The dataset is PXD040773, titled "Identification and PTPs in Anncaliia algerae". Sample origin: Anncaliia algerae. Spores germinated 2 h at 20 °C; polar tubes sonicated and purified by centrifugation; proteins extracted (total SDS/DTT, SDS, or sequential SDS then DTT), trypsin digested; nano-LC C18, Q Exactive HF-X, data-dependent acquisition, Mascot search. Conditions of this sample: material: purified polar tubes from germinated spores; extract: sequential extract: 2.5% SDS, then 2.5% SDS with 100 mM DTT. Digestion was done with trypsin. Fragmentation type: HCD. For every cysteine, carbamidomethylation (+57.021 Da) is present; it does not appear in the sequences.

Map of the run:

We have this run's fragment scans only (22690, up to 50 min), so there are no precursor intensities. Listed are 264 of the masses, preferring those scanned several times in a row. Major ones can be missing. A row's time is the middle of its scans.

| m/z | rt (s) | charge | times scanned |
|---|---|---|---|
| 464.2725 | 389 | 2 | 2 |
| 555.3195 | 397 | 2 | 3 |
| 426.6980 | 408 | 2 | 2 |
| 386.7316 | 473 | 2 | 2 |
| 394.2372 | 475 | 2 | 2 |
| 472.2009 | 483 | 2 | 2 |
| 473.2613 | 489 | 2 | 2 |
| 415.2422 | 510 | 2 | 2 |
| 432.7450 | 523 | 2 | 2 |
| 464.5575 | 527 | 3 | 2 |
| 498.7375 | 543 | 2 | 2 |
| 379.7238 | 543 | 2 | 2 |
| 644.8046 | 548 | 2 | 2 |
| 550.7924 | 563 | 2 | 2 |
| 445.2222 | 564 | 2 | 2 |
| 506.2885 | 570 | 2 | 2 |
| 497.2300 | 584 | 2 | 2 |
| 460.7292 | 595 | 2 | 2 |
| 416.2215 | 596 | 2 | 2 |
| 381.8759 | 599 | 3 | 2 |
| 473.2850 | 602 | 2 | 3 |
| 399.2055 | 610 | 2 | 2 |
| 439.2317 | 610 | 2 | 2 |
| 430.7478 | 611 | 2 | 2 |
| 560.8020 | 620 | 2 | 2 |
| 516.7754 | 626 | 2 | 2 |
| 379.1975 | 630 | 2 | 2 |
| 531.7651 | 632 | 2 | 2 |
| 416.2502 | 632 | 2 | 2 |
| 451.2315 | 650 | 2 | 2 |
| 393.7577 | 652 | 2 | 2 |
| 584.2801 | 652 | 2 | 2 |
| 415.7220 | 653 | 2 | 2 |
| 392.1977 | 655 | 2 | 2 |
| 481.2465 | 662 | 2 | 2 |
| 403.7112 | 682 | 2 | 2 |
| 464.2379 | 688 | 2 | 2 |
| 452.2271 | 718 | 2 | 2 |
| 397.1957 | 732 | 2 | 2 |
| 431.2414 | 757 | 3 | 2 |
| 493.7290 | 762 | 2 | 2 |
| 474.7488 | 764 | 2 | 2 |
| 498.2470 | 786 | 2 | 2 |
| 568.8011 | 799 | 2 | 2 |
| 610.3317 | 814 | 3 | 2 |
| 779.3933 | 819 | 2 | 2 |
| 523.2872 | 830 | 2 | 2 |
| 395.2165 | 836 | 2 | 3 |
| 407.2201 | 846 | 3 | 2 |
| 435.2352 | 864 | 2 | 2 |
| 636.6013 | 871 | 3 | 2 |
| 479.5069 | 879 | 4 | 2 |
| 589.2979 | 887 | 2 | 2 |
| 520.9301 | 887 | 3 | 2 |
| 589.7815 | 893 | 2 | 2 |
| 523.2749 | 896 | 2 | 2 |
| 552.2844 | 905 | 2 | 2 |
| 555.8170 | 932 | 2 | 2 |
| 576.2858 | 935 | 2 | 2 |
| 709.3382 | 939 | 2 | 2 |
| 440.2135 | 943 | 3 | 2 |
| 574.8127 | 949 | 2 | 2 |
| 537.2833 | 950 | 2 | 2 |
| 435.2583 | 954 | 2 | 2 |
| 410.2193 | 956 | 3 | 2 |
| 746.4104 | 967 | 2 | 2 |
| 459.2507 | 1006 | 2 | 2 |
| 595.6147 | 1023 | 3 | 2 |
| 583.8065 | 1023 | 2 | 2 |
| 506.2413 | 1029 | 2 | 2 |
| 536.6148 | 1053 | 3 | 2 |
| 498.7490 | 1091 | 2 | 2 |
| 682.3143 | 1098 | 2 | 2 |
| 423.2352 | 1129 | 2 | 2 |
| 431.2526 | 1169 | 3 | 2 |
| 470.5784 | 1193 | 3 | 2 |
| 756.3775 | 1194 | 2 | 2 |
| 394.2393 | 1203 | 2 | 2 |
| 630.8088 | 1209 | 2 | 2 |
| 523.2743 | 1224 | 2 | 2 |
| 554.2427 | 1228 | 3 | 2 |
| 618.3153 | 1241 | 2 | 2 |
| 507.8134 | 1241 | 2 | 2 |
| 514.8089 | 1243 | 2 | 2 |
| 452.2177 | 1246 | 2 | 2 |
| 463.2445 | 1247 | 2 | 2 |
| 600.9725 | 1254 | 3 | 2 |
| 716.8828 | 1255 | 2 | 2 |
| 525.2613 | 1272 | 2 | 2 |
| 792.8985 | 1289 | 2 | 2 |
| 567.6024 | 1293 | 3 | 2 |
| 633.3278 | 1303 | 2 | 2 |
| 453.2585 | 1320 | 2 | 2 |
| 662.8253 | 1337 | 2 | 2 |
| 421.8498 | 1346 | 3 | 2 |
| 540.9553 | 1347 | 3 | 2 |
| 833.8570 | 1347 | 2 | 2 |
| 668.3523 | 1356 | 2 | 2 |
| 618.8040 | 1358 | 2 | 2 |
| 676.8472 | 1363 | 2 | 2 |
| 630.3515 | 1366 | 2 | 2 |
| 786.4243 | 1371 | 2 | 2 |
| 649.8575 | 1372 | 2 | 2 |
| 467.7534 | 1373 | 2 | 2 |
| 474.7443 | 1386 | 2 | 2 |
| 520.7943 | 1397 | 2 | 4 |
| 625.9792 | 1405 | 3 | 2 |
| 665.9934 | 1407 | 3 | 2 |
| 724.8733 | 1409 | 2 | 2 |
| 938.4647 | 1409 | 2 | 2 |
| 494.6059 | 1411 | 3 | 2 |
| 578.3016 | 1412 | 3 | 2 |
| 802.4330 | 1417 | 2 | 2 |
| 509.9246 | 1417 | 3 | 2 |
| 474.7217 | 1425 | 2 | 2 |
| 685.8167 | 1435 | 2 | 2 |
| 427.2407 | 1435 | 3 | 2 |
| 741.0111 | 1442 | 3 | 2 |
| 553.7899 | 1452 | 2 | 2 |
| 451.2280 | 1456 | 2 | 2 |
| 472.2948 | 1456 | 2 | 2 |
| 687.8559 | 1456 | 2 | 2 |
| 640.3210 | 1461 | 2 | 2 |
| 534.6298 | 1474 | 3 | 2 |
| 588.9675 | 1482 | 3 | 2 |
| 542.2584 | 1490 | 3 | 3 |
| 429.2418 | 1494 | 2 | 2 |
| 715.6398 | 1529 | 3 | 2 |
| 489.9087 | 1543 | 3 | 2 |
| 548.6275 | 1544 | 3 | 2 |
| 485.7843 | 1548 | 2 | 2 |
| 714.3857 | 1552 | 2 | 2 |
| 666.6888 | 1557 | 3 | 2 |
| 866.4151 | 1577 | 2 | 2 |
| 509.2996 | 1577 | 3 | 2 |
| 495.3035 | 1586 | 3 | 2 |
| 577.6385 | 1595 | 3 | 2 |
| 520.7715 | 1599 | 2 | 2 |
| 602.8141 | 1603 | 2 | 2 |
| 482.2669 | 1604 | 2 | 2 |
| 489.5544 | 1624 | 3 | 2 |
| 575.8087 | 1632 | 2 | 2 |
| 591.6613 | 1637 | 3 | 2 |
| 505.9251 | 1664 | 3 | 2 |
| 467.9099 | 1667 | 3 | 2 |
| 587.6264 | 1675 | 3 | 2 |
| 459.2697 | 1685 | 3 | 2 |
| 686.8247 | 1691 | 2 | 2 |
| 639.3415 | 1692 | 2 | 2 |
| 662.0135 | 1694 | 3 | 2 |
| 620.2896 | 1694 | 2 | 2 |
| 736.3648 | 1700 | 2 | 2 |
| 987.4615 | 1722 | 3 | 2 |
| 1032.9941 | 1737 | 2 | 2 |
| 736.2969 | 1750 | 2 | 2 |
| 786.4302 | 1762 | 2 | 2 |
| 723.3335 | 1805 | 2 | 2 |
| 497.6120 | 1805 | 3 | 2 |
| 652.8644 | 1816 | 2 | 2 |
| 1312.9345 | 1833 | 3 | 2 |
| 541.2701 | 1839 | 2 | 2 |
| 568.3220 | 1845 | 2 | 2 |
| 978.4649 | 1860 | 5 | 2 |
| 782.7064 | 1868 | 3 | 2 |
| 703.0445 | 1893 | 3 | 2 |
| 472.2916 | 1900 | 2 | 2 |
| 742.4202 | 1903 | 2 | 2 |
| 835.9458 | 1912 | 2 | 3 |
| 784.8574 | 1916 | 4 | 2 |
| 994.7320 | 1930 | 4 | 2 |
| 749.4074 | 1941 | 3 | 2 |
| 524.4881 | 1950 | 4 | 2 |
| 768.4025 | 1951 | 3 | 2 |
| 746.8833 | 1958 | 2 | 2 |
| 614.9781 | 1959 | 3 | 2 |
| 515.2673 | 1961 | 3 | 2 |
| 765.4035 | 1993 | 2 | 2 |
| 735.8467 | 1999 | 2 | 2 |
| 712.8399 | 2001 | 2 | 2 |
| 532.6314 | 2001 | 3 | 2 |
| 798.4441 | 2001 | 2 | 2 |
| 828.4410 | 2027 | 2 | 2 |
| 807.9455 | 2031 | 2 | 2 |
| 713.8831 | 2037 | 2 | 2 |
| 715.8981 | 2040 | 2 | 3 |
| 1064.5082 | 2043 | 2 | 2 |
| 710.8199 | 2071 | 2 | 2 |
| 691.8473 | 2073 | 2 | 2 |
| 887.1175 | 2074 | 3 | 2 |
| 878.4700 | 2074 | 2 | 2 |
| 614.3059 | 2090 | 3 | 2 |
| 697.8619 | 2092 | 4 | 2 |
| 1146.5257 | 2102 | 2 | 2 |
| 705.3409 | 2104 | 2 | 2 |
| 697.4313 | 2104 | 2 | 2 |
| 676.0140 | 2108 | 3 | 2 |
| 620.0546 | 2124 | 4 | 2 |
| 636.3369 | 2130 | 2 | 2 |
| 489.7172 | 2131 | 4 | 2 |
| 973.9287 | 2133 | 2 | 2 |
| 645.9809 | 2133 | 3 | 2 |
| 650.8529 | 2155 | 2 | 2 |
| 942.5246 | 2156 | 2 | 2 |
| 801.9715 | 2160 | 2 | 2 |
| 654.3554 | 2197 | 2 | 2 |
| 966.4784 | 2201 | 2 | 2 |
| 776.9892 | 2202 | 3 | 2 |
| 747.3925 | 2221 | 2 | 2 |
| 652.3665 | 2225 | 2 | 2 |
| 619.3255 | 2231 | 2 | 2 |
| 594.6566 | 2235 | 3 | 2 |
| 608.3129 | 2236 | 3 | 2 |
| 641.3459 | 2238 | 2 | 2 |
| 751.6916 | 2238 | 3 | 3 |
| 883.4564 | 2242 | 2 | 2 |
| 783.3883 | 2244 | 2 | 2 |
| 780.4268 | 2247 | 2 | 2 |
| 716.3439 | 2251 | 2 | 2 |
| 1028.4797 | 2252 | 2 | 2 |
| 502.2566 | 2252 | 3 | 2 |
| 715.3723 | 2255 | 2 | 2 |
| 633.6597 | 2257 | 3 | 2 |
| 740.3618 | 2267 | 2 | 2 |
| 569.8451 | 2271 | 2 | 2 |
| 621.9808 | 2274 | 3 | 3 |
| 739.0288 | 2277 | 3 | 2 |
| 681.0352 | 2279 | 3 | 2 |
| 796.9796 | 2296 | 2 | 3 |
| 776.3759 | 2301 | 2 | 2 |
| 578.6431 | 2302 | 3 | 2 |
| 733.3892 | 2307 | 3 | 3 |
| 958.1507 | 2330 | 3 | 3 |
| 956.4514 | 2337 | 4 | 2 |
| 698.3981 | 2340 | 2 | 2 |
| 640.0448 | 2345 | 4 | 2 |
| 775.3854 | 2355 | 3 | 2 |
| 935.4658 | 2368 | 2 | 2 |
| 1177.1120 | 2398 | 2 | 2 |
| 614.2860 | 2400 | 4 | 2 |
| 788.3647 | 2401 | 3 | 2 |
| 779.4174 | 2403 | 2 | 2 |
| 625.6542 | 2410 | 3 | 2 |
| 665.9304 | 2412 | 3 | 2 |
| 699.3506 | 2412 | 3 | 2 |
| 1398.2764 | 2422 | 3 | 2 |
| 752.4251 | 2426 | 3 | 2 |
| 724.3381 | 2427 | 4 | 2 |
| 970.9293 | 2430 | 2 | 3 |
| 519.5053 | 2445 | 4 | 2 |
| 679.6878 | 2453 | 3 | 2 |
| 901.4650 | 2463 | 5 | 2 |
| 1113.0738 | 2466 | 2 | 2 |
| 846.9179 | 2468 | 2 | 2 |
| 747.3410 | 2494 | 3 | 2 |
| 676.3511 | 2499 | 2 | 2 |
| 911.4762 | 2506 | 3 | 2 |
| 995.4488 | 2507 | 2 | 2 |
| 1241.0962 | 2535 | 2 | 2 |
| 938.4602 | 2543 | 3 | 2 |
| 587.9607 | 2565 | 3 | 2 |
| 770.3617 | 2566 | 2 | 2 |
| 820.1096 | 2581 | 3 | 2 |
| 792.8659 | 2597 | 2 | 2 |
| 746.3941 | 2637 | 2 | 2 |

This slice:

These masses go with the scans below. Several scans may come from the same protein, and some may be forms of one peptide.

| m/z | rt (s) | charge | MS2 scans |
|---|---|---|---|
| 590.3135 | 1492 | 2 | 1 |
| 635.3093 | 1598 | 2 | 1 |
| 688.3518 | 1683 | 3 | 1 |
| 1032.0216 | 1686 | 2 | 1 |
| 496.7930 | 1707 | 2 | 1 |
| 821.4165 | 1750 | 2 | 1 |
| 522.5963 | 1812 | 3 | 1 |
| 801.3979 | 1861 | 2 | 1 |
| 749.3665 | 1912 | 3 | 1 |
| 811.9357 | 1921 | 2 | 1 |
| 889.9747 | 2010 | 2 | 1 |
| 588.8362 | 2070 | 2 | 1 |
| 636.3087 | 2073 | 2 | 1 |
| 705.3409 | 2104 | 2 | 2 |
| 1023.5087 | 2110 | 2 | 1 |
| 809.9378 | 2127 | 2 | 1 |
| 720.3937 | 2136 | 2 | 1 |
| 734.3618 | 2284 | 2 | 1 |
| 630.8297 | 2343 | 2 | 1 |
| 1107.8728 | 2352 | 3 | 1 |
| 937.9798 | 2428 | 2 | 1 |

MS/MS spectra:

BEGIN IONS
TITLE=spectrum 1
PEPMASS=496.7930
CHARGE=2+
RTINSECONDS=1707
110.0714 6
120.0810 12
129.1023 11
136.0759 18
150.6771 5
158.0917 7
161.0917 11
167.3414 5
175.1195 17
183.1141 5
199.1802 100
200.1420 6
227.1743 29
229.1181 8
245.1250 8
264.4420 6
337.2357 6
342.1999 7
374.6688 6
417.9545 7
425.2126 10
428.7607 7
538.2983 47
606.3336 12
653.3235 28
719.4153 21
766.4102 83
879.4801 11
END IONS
Identified fragments: imm Y (136.0759) | y1-NH3 (158.0917) | y1 (175.1195) | a2 (199.1802) | b2 (227.1743) | int LD (229.1181) | y2-NH3 (245.1250) | int ILD (342.1999) | y3 (425.2126) | y4 (538.2983) | y5 (653.3235) | y6 (766.4102) | y7 (879.4801)
Call: IILDIYSR [99%]

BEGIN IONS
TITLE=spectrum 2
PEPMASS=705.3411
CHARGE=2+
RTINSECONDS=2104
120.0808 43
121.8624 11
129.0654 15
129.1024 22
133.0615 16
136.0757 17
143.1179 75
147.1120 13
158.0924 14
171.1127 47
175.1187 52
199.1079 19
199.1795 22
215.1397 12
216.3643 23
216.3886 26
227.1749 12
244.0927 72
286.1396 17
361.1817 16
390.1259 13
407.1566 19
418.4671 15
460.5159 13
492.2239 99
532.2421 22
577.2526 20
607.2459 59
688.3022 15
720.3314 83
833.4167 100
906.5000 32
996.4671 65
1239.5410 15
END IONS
Identified fragments: imm Y (136.0757) | a2 (143.1179) | y1-NH3 (158.0924) | b2 (171.1127) | y1 (175.1187) | int LI-CO (199.1795) | int LI (227.1749) | int DQ (244.0927) | b3 (286.1396) | y3 (361.1817) | int DQY (407.1566) | y4 (492.2239) | b5 (577.2526) | y5 (607.2459) | y6 (720.3314) | y7 (833.4167) | y8 (996.4671)
Call: GIDQYLIDMGER [99%]

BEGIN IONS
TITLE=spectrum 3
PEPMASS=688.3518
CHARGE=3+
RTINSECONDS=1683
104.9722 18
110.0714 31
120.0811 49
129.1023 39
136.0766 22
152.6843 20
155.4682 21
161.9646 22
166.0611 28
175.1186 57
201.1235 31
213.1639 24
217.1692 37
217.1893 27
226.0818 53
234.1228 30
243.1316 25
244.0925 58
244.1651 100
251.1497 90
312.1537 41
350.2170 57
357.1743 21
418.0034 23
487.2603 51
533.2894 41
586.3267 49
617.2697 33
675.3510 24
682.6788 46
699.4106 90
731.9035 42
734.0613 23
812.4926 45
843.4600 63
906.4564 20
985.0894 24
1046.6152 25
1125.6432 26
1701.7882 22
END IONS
Identified fragments: imm H (110.0714) | y1 (175.1186) | b2-H2O (226.0818) | int IE (243.1316) | b2 (244.0925) | int HI (251.1497) | y7(2+) (350.2170) | b3 (357.1743) | y5 (487.2603) | y6 (586.3267) | b11-H2O(2+) (617.2697) | y13(2+) (675.3510) | parent-NH3(3+) (682.6788) | y7 (699.4106) | y14(2+) (731.9035) | y8 (812.4926) | y10 (1046.6152)
Call: QDIEDLESSPHIIVGTPGR [99%]

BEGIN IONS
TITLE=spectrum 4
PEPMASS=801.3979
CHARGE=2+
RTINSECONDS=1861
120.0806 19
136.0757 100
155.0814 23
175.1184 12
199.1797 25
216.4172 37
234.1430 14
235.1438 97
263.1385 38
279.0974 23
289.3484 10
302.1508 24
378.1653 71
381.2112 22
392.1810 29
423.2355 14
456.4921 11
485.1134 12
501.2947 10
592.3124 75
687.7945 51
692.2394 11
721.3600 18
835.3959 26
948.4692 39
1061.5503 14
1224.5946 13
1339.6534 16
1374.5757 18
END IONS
Identified fragments: imm F (120.0806) | imm Y (136.0757) | y2 (234.1430) | a2 (235.1438) | b2 (263.1385) | int DY (279.0974) | b3 (378.1653) | y3 (381.2112) | int DYL (392.1810) | y5 (592.3124) | y6 (721.3600) | y7 (835.3959) | y8 (948.4692) | y9 (1061.5503) | y11 (1339.6534)
Call: YVDYLLNEPNFSK [99%]

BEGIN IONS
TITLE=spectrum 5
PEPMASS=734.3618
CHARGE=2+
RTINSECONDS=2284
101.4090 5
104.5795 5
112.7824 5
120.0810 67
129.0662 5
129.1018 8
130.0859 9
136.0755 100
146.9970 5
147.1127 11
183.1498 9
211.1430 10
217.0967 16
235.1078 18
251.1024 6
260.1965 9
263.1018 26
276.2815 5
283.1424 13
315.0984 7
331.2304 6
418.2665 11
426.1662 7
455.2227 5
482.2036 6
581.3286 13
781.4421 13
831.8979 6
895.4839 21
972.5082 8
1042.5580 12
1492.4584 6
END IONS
Identified fragments: imm F (120.0810) | y1-H2O (129.1018) | y1-NH3 (130.0859) | imm Y (136.0755) | y1 (147.1127) | a2 (235.1078) | int YS (251.1024) | y2 (260.1965) | b2 (263.1018) | y3 (331.2304) | y4 (418.2665) | b3 (426.1662) | y5 (581.3286) | y7 (781.4421) | y8 (895.4839) | y9 (1042.5580)
Call: FDYFNSLYSAIK [99%]

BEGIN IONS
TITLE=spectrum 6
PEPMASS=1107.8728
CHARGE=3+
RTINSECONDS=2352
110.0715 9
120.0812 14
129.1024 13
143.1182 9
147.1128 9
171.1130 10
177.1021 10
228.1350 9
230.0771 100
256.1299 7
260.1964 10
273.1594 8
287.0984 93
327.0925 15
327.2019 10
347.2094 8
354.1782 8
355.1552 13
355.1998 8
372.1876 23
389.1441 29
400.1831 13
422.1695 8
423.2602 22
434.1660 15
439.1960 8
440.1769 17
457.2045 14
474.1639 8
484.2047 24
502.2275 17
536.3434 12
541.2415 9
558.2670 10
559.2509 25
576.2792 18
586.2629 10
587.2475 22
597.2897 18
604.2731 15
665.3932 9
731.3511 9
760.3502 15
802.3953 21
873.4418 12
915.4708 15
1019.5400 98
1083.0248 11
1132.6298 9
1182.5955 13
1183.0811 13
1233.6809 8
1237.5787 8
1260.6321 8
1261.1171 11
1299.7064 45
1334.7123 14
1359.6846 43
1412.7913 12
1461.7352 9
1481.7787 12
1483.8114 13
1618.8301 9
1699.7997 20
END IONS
Identified fragments: imm H (110.0715) | imm F (120.0812) | y1-H2O (129.1024) | int GI-CO (143.1182) | y1 (147.1128) | int GI (171.1130) | int IN (228.1350) | b2 (230.0771) | int PTG (256.1299) | y2 (260.1964) | b3 (287.0984) | int PTGV (355.1998) | a4 (372.1876) | b4 (400.1831) | y3 (423.2602) | b5-H2O (439.1960) | b5-NH3 (440.1769) | b5 (457.2045) | int PGAEE (484.2047) | y4 (536.3434) | a6 (576.2792) | b6-H2O (586.2629) | b6-NH3 (587.2475) | int PGAEEI (597.2897) | b6 (604.2731) | y5 (665.3932) | y9 (1019.5400) | y10 (1132.6298) | y21(2+) (1182.5955) | y11 (1233.6809) | y23(2+) (1260.6321) | y12 (1334.7123) | y25(2+) (1359.6846) | y27(2+) (1461.7352) | y13 (1481.7787) | y14 (1618.8301)
Call: NDGIGFPTGVSINECAAHFTTIPGAEEIYLK [99%]

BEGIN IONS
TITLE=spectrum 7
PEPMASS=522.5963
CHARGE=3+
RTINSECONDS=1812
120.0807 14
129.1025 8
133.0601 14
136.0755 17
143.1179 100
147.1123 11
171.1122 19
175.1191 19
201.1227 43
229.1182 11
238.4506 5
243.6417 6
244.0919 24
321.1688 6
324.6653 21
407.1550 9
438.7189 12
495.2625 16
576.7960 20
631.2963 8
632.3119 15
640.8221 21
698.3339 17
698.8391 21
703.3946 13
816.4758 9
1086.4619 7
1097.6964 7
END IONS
Identified fragments: imm Y (136.0755) | a2 (143.1179) | b2 (171.1122) | y1 (175.1191) | int ID-CO (201.1227) | int ID (229.1182) | int DQ (244.0919) | y5(2+) (324.6653) | int DQY (407.1550) | y7(2+) (438.7189) | y8(2+) (495.2625) | y9(2+) (576.7960) | y5-NH3 (631.2963) | y10-NH3(2+) (632.3119) | y10(2+) (640.8221) | y11(2+) (698.3339) | y11(2+)+i (698.8391)
Call: GIDQYLIDMGERR [99%]

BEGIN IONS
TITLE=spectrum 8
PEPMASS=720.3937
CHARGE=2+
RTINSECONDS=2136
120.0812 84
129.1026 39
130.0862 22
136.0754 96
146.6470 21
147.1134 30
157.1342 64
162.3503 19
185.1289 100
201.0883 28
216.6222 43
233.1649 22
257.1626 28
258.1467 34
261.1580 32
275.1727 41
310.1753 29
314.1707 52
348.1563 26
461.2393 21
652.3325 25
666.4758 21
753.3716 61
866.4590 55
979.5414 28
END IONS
Identified fragments: imm F (120.0812) | y1-H2O (129.1026) | y1-NH3 (130.0862) | imm Y (136.0754) | y1 (147.1134) | a2 (157.1342) | b2 (185.1289) | int AE (201.0883) | int FL-CO (233.1649) | y2-H2O (257.1626) | y2-NH3 (258.1467) | int FL (261.1580) | y2 (275.1727) | b3 (314.1707) | int AEF (348.1563) | b4 (461.2393) | y5 (652.3325) | y6 (753.3716) | y7 (866.4590) | y8 (979.5414)
Call: IAEFLLTDYVQK [99%]

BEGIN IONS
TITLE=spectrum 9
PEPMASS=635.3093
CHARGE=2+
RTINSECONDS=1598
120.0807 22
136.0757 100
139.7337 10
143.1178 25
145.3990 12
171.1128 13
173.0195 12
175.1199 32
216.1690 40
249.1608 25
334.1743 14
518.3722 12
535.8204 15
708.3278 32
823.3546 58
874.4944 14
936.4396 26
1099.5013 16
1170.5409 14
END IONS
Identified fragments: imm F (120.0807) | imm Y (136.0757) | a2 (143.1178) | b2 (171.1128) | y1 (175.1199) | b3 (334.1743) | y5 (708.3278) | y6 (823.3546) | y7 (936.4396) | y8 (1099.5013) | y9 (1170.5409)
Call: VAYLDFEQER [99%]

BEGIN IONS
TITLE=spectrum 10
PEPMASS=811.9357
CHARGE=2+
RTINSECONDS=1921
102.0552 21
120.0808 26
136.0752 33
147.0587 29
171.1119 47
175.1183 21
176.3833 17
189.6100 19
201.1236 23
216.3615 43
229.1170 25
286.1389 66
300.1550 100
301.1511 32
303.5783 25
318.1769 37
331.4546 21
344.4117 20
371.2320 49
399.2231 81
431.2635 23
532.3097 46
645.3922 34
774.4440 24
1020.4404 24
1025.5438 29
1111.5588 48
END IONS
Identified fragments: imm E (102.0552) | imm Y (136.0752) | b2 (171.1119) | int IS (201.1236) | int EV (229.1170) | int GEV (286.1389) | b3 (300.1550) | y3-NH3 (301.1511) | y3 (318.1769) | b4 (399.2231) | y4 (431.2635) | y5 (532.3097) | y6 (645.3922) | y7 (774.4440) | y10 (1111.5588)
Call: IGEVISSYELTLNGK [99%]

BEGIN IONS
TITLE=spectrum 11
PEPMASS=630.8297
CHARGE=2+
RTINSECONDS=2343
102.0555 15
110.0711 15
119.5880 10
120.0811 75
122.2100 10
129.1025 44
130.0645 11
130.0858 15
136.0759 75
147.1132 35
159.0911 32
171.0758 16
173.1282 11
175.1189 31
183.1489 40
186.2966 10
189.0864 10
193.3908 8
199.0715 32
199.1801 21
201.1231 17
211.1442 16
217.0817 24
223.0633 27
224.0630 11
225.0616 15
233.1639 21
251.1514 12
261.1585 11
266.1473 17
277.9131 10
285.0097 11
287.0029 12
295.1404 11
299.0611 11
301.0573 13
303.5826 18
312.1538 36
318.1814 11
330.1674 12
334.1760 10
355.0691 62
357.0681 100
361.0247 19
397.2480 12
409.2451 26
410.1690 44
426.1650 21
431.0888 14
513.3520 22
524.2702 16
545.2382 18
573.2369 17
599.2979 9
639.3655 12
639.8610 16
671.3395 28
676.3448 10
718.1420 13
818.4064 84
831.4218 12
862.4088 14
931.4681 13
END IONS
Identified fragments: a1 (102.0555) | imm F (120.0811) | y1-H2O (129.1025) | y1-NH3 (130.0858) | imm Y (136.0759) | y1 (147.1132) | a2 (189.0864) | b2-H2O (199.0715) | b2 (217.0817) | b3-H2O (312.1538) | b3 (330.1674) | y3 (409.2451) | int FFD (410.1690) | int FDY (426.1650) | y4 (524.2702) | int FFDY (573.2369) | y5 (671.3395) | y6 (818.4064)
Call: ESLLFFDYVK [98%]

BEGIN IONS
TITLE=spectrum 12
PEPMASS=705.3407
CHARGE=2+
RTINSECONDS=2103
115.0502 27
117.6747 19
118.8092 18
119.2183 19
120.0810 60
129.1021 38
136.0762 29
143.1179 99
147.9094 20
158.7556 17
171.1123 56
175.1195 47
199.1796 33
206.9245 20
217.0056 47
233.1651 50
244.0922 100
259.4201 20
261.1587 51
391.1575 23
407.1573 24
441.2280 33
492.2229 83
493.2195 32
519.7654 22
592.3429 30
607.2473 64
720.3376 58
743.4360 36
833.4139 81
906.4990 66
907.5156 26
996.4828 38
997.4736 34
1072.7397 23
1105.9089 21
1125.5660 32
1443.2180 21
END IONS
The same precursor as scan 2 and at about the same time. The peaks in common include that scan's b2, y1, y4, y5, y6, y7 and y8.
Identified fragments: imm Y (136.0762) | a2 (143.1179) | b2 (171.1123) | y1 (175.1195) | int DQY (407.1573) | y4 (492.2229) | y5 (607.2473) | y6 (720.3376) | y7 (833.4139) | y8 (996.4828)
Call: GIDQYLIDMGER [99%]
Apparently also in the isolation window: GGEFIYENVLLR, 2+, precursor 705.38. Ions: b2 (115.0502) | b3 (244.0922) | b4 (391.1575) | y6 (743.4360) | y7 (906.4990)

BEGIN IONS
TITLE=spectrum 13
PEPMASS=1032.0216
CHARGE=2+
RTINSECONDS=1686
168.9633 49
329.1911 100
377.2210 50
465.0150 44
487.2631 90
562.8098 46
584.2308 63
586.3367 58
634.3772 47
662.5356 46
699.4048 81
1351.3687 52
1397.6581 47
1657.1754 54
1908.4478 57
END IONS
The same neutral mass as scan 3, at another charge and at about the same time. The peaks in common include that scan's y5, y6 and y7.
Identified fragments: y3 (329.1911) | y5 (487.2631) | b5-NH3 (584.2308) | y6 (586.3367) | y7 (699.4048)
Call: QDIEDLESSPHIIVGTPGR [60%]; another sequence or form [40%]

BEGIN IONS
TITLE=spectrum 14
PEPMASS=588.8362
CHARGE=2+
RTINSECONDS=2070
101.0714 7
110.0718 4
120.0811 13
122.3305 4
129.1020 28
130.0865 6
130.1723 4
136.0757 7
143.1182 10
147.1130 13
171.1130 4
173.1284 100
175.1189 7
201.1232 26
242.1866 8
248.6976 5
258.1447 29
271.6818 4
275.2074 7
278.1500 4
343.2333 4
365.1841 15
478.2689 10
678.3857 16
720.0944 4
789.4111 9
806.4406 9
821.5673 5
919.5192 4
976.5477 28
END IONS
Identified fragments: imm Q (101.0714) | y1-H2O (129.1020) | y1-NH3 (130.0865) | int LG-CO (143.1182) | y1 (147.1130) | int LG (171.1130) | a2 (173.1284) | b2 (201.1232) | b3 (258.1447) | y2 (278.1500) | y3 (365.1841) | y4 (478.2689) | y6 (678.3857) | y7-NH3 (789.4111) | y7 (806.4406) | y8 (919.5192) | y9 (976.5477)
Call: SLGLQSLLSMK [99%]

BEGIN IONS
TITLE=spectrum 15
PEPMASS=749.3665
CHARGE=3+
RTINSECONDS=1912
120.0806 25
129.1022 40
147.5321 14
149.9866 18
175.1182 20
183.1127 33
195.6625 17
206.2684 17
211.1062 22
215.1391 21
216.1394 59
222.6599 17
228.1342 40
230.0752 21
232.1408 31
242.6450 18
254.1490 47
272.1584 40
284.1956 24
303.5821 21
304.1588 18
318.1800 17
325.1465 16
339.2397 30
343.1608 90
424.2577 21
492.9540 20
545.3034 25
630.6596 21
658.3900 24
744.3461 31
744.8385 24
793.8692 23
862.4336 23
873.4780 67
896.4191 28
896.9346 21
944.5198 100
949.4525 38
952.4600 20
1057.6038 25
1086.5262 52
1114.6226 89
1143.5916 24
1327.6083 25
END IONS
Identified fragments: imm F (120.0806) | y1 (175.1182) | b2-NH3 (211.1062) | b2 (228.1342) | y2 (304.1588) | int LGF (318.1800) | b3-H2O (325.1465) | b3 (343.1608) | y13(2+) (744.3461) | y14(2+) (793.8692) | y7 (862.4336) | y8 (949.4525) | y17(2+) (952.4600) | y9 (1086.5262)
Call: LNDLGFVCGAIHSDLTQTER [90%]

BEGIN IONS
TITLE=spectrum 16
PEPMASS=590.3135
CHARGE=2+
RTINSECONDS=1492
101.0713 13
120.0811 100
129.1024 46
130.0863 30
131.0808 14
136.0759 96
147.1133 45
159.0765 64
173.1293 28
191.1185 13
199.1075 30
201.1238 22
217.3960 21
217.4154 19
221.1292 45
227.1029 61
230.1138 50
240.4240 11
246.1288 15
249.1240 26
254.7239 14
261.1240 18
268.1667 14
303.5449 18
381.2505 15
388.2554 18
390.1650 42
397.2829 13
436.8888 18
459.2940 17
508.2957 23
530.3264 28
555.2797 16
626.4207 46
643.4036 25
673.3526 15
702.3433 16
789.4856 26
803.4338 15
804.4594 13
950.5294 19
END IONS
Identified fragments: imm Q (101.0713) | imm F (120.0811) | y1-H2O (129.1024) | y1-NH3 (130.0863) | a2 (131.0808) | y1 (147.1133) | b2 (159.0765) | b3 (230.1138) | y3 (388.2554) | y4 (459.2940) | y5 (530.3264) | y6 (643.4036) | y7 (803.4338) | y8 (950.5294)
Call: TGAFCIAALQK [99%]

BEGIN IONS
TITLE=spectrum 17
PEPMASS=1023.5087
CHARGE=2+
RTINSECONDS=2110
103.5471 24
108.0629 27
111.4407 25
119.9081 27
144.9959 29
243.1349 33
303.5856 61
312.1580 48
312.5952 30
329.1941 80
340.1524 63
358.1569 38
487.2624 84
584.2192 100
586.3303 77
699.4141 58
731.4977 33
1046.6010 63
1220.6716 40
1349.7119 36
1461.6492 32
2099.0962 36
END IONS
Compared with scan 3, the neutral mass is about 17.03 Da lighter. Recurring here: that scan's y5, y6, y7 and y10. Shifted by that mass: scan 3's b3 to 340.1524.
Identified fragments: int IE (243.1349) | a3 (312.1580) | y3 (329.1941) | b3 (340.1524) | y5 (487.2624) | b5 (584.2192) | y6 (586.3303) | y7 (699.4141) | y10 (1046.6010) | y12 (1220.6716) | y13 (1349.7119)
Call: (-17.03)-QDIEDLESSPHIIVGTPGR [99%]

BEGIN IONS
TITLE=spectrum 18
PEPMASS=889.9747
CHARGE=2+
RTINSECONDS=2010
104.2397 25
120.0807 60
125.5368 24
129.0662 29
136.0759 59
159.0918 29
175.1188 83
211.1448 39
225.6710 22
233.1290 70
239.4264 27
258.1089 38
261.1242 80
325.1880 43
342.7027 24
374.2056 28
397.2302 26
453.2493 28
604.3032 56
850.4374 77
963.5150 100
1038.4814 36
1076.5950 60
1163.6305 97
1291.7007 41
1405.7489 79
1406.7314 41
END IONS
Identified fragments: imm F (120.0807) | imm Y (136.0759) | y1 (175.1188) | int PI (211.1448) | a2 (233.1290) | b2 (261.1242) | int PIN (325.1880) | b3 (374.2056) | y5 (604.3032) | y7 (850.4374) | y8 (963.5150) | b9 (1076.5950) | y10 (1163.6305) | y11 (1291.7007) | y12 (1405.7489)
Call: YPINQSIIFVNTVDR [99%]

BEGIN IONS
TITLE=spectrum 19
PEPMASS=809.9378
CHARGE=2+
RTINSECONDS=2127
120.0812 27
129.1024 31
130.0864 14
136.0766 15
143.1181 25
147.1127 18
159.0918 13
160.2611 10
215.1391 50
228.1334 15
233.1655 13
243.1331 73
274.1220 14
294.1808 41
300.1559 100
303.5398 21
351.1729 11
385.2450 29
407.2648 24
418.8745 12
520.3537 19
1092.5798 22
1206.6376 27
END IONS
Identified fragments: imm F (120.0812) | y1-H2O (129.1024) | y1-NH3 (130.0864) | y1 (147.1127) | a2 (215.1391) | int IN (228.1334) | b2 (243.1331) | y2 (294.1808) | b3 (300.1559) | y3 (407.2648) | y4 (520.3537) | y9 (1092.5798) | y10 (1206.6376)
Call: IEGINSEENLLLFK [99%]

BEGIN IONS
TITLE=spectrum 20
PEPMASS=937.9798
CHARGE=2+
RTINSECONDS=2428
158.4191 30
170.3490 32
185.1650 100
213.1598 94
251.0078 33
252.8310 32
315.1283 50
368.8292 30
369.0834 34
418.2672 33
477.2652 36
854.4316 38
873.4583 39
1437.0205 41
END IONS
Identified fragments: a2 (185.1650) | b2 (213.1598) | int ADQ (315.1283) | y5 (477.2652) | y8 (854.4316)
Call: LVADQFYAIETFATTGK [60%]; another sequence or form [40%]

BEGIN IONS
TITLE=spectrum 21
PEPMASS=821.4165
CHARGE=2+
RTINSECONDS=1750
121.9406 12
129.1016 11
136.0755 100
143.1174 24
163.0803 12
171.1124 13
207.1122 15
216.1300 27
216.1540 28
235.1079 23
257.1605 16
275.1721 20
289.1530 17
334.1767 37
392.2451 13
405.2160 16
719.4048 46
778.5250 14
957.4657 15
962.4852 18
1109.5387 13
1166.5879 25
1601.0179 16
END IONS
Identified fragments: y1-H2O (129.1016) | imm Y (136.0755) | a2 (143.1174) | b2 (171.1124) | int YA-CO (207.1122) | int YA (235.1079) | y2-H2O (257.1605) | y2 (275.1721) | b3 (334.1767) | b4 (405.2160) | y6 (719.4048) | y8 (962.4852) | y10 (1166.5879)
Call: GIYAAGFENPSFIQK [99%]

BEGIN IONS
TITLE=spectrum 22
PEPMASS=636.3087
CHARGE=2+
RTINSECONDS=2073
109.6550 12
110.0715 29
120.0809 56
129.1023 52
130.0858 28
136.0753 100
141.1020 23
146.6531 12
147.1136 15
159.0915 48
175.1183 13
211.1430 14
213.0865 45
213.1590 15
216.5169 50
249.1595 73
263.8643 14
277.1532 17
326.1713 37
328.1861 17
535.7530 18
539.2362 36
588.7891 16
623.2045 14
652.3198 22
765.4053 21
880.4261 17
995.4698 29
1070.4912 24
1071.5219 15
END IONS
Identified fragments: imm F (120.0809) | imm Y (136.0753) | y1 (175.1183) | a2 (249.1595) | b2 (277.1532) | y4 (539.2362) | y5 (652.3198) | y6 (765.4053) | y7 (880.4261)
Call: YIDDLIGFCR [99%]

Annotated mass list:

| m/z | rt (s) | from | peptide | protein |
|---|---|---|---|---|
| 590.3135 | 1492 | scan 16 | TGAFCIAALQK | Uncharacterized protein (A0A059EXT2) |
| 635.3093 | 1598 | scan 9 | VAYLDFEQER | Uncharacterized protein (A0A059F5M4) |
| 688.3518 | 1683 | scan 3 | QDIEDLESSPHIIVGTPGR | Uncharacterized protein (A0A059EXT2) |
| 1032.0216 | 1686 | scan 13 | QDIEDLESSPHIIVGTPGR (uncertain) | Uncharacterized protein (A0A059EXT2), if the peptide is right |
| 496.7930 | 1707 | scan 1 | IILDIYSR | Uncharacterized protein (A0A059EXT2) |
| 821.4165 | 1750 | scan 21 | GIYAAGFENPSFIQK | Uncharacterized protein (A0A059EXT2) |
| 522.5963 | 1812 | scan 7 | GIDQYLIDMGERR | Uncharacterized protein (A0A059EXT2) |
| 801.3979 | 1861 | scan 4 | YVDYLLNEPNFSK | Methionine aminopeptidase, type II (A0A059F2Q0) |
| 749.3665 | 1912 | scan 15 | LNDLGFVCGAIHSDLTQTER | Uncharacterized protein (A0A059EXT2) |
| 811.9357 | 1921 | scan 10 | IGEVISSYELTLNGK | Methionine aminopeptidase, type II (A0A059F2Q0) |
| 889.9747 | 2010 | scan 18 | YPINQSIIFVNTVDR | Uncharacterized protein (A0A059EXT2) |
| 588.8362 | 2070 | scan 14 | SLGLQSLLSMK | Uncharacterized protein (A0A059F5M4) |
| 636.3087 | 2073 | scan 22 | YIDDLIGFCR | Uncharacterized protein (A0A059F5M4) |
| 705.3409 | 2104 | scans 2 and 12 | GIDQYLIDMGER | Uncharacterized protein (A0A059EXT2) |
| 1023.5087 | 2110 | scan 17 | (-17.03)-QDIEDLESSPHIIVGTPGR | Uncharacterized protein (A0A059EXT2) |
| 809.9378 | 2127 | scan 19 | IEGINSEENLLLFK | Uncharacterized protein (A0A059F5M4) |
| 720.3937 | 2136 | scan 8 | IAEFLLTDYVQK | Uncharacterized protein (A0A059F5M4) |
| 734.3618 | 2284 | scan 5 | FDYFNSLYSAIK | Uncharacterized protein (A0A059F5M4) |
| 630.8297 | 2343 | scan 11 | ESLLFFDYVK | Uncharacterized protein (A0A059F5M4) |
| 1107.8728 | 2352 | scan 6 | NDGIGFPTGVSINECAAHFTTIPGAEEIYLK | Methionine aminopeptidase, type II (A0A059F2Q0) |
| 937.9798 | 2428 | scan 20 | LVADQFYAIETFATTGK (uncertain) | Methionine aminopeptidase, type II (A0A059F2Q0), if the peptide is right |

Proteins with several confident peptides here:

- Scans 1, 2, 3, 7, 12, 15, 16, 17, 18 and 21: 8 peptides of Uncharacterized protein (H312_02877, A0A059EXT2). These scans cover residues 31-45, 68-78, 127-145, 231-243, 256-278 and 286-305 of its 321 residues. Scan 13 may belong here too.
- Scans 4, 6 and 10: 3 peptides of Methionine aminopeptidase, type II (H312_00986, A0A059F2Q0). These scans cover residues 85-115, 176-190 and 290-302 of its 352 residues. Scan 20 may belong here too.
- Scans 5, 8, 9, 11, 14, 19 and 22: 7 peptides of Uncharacterized protein (H312_00289, A0A059F5M4). These scans cover residues 230-241, 328-349, 449-458, 480-490, 617-626 and 700-713 of its 818 residues.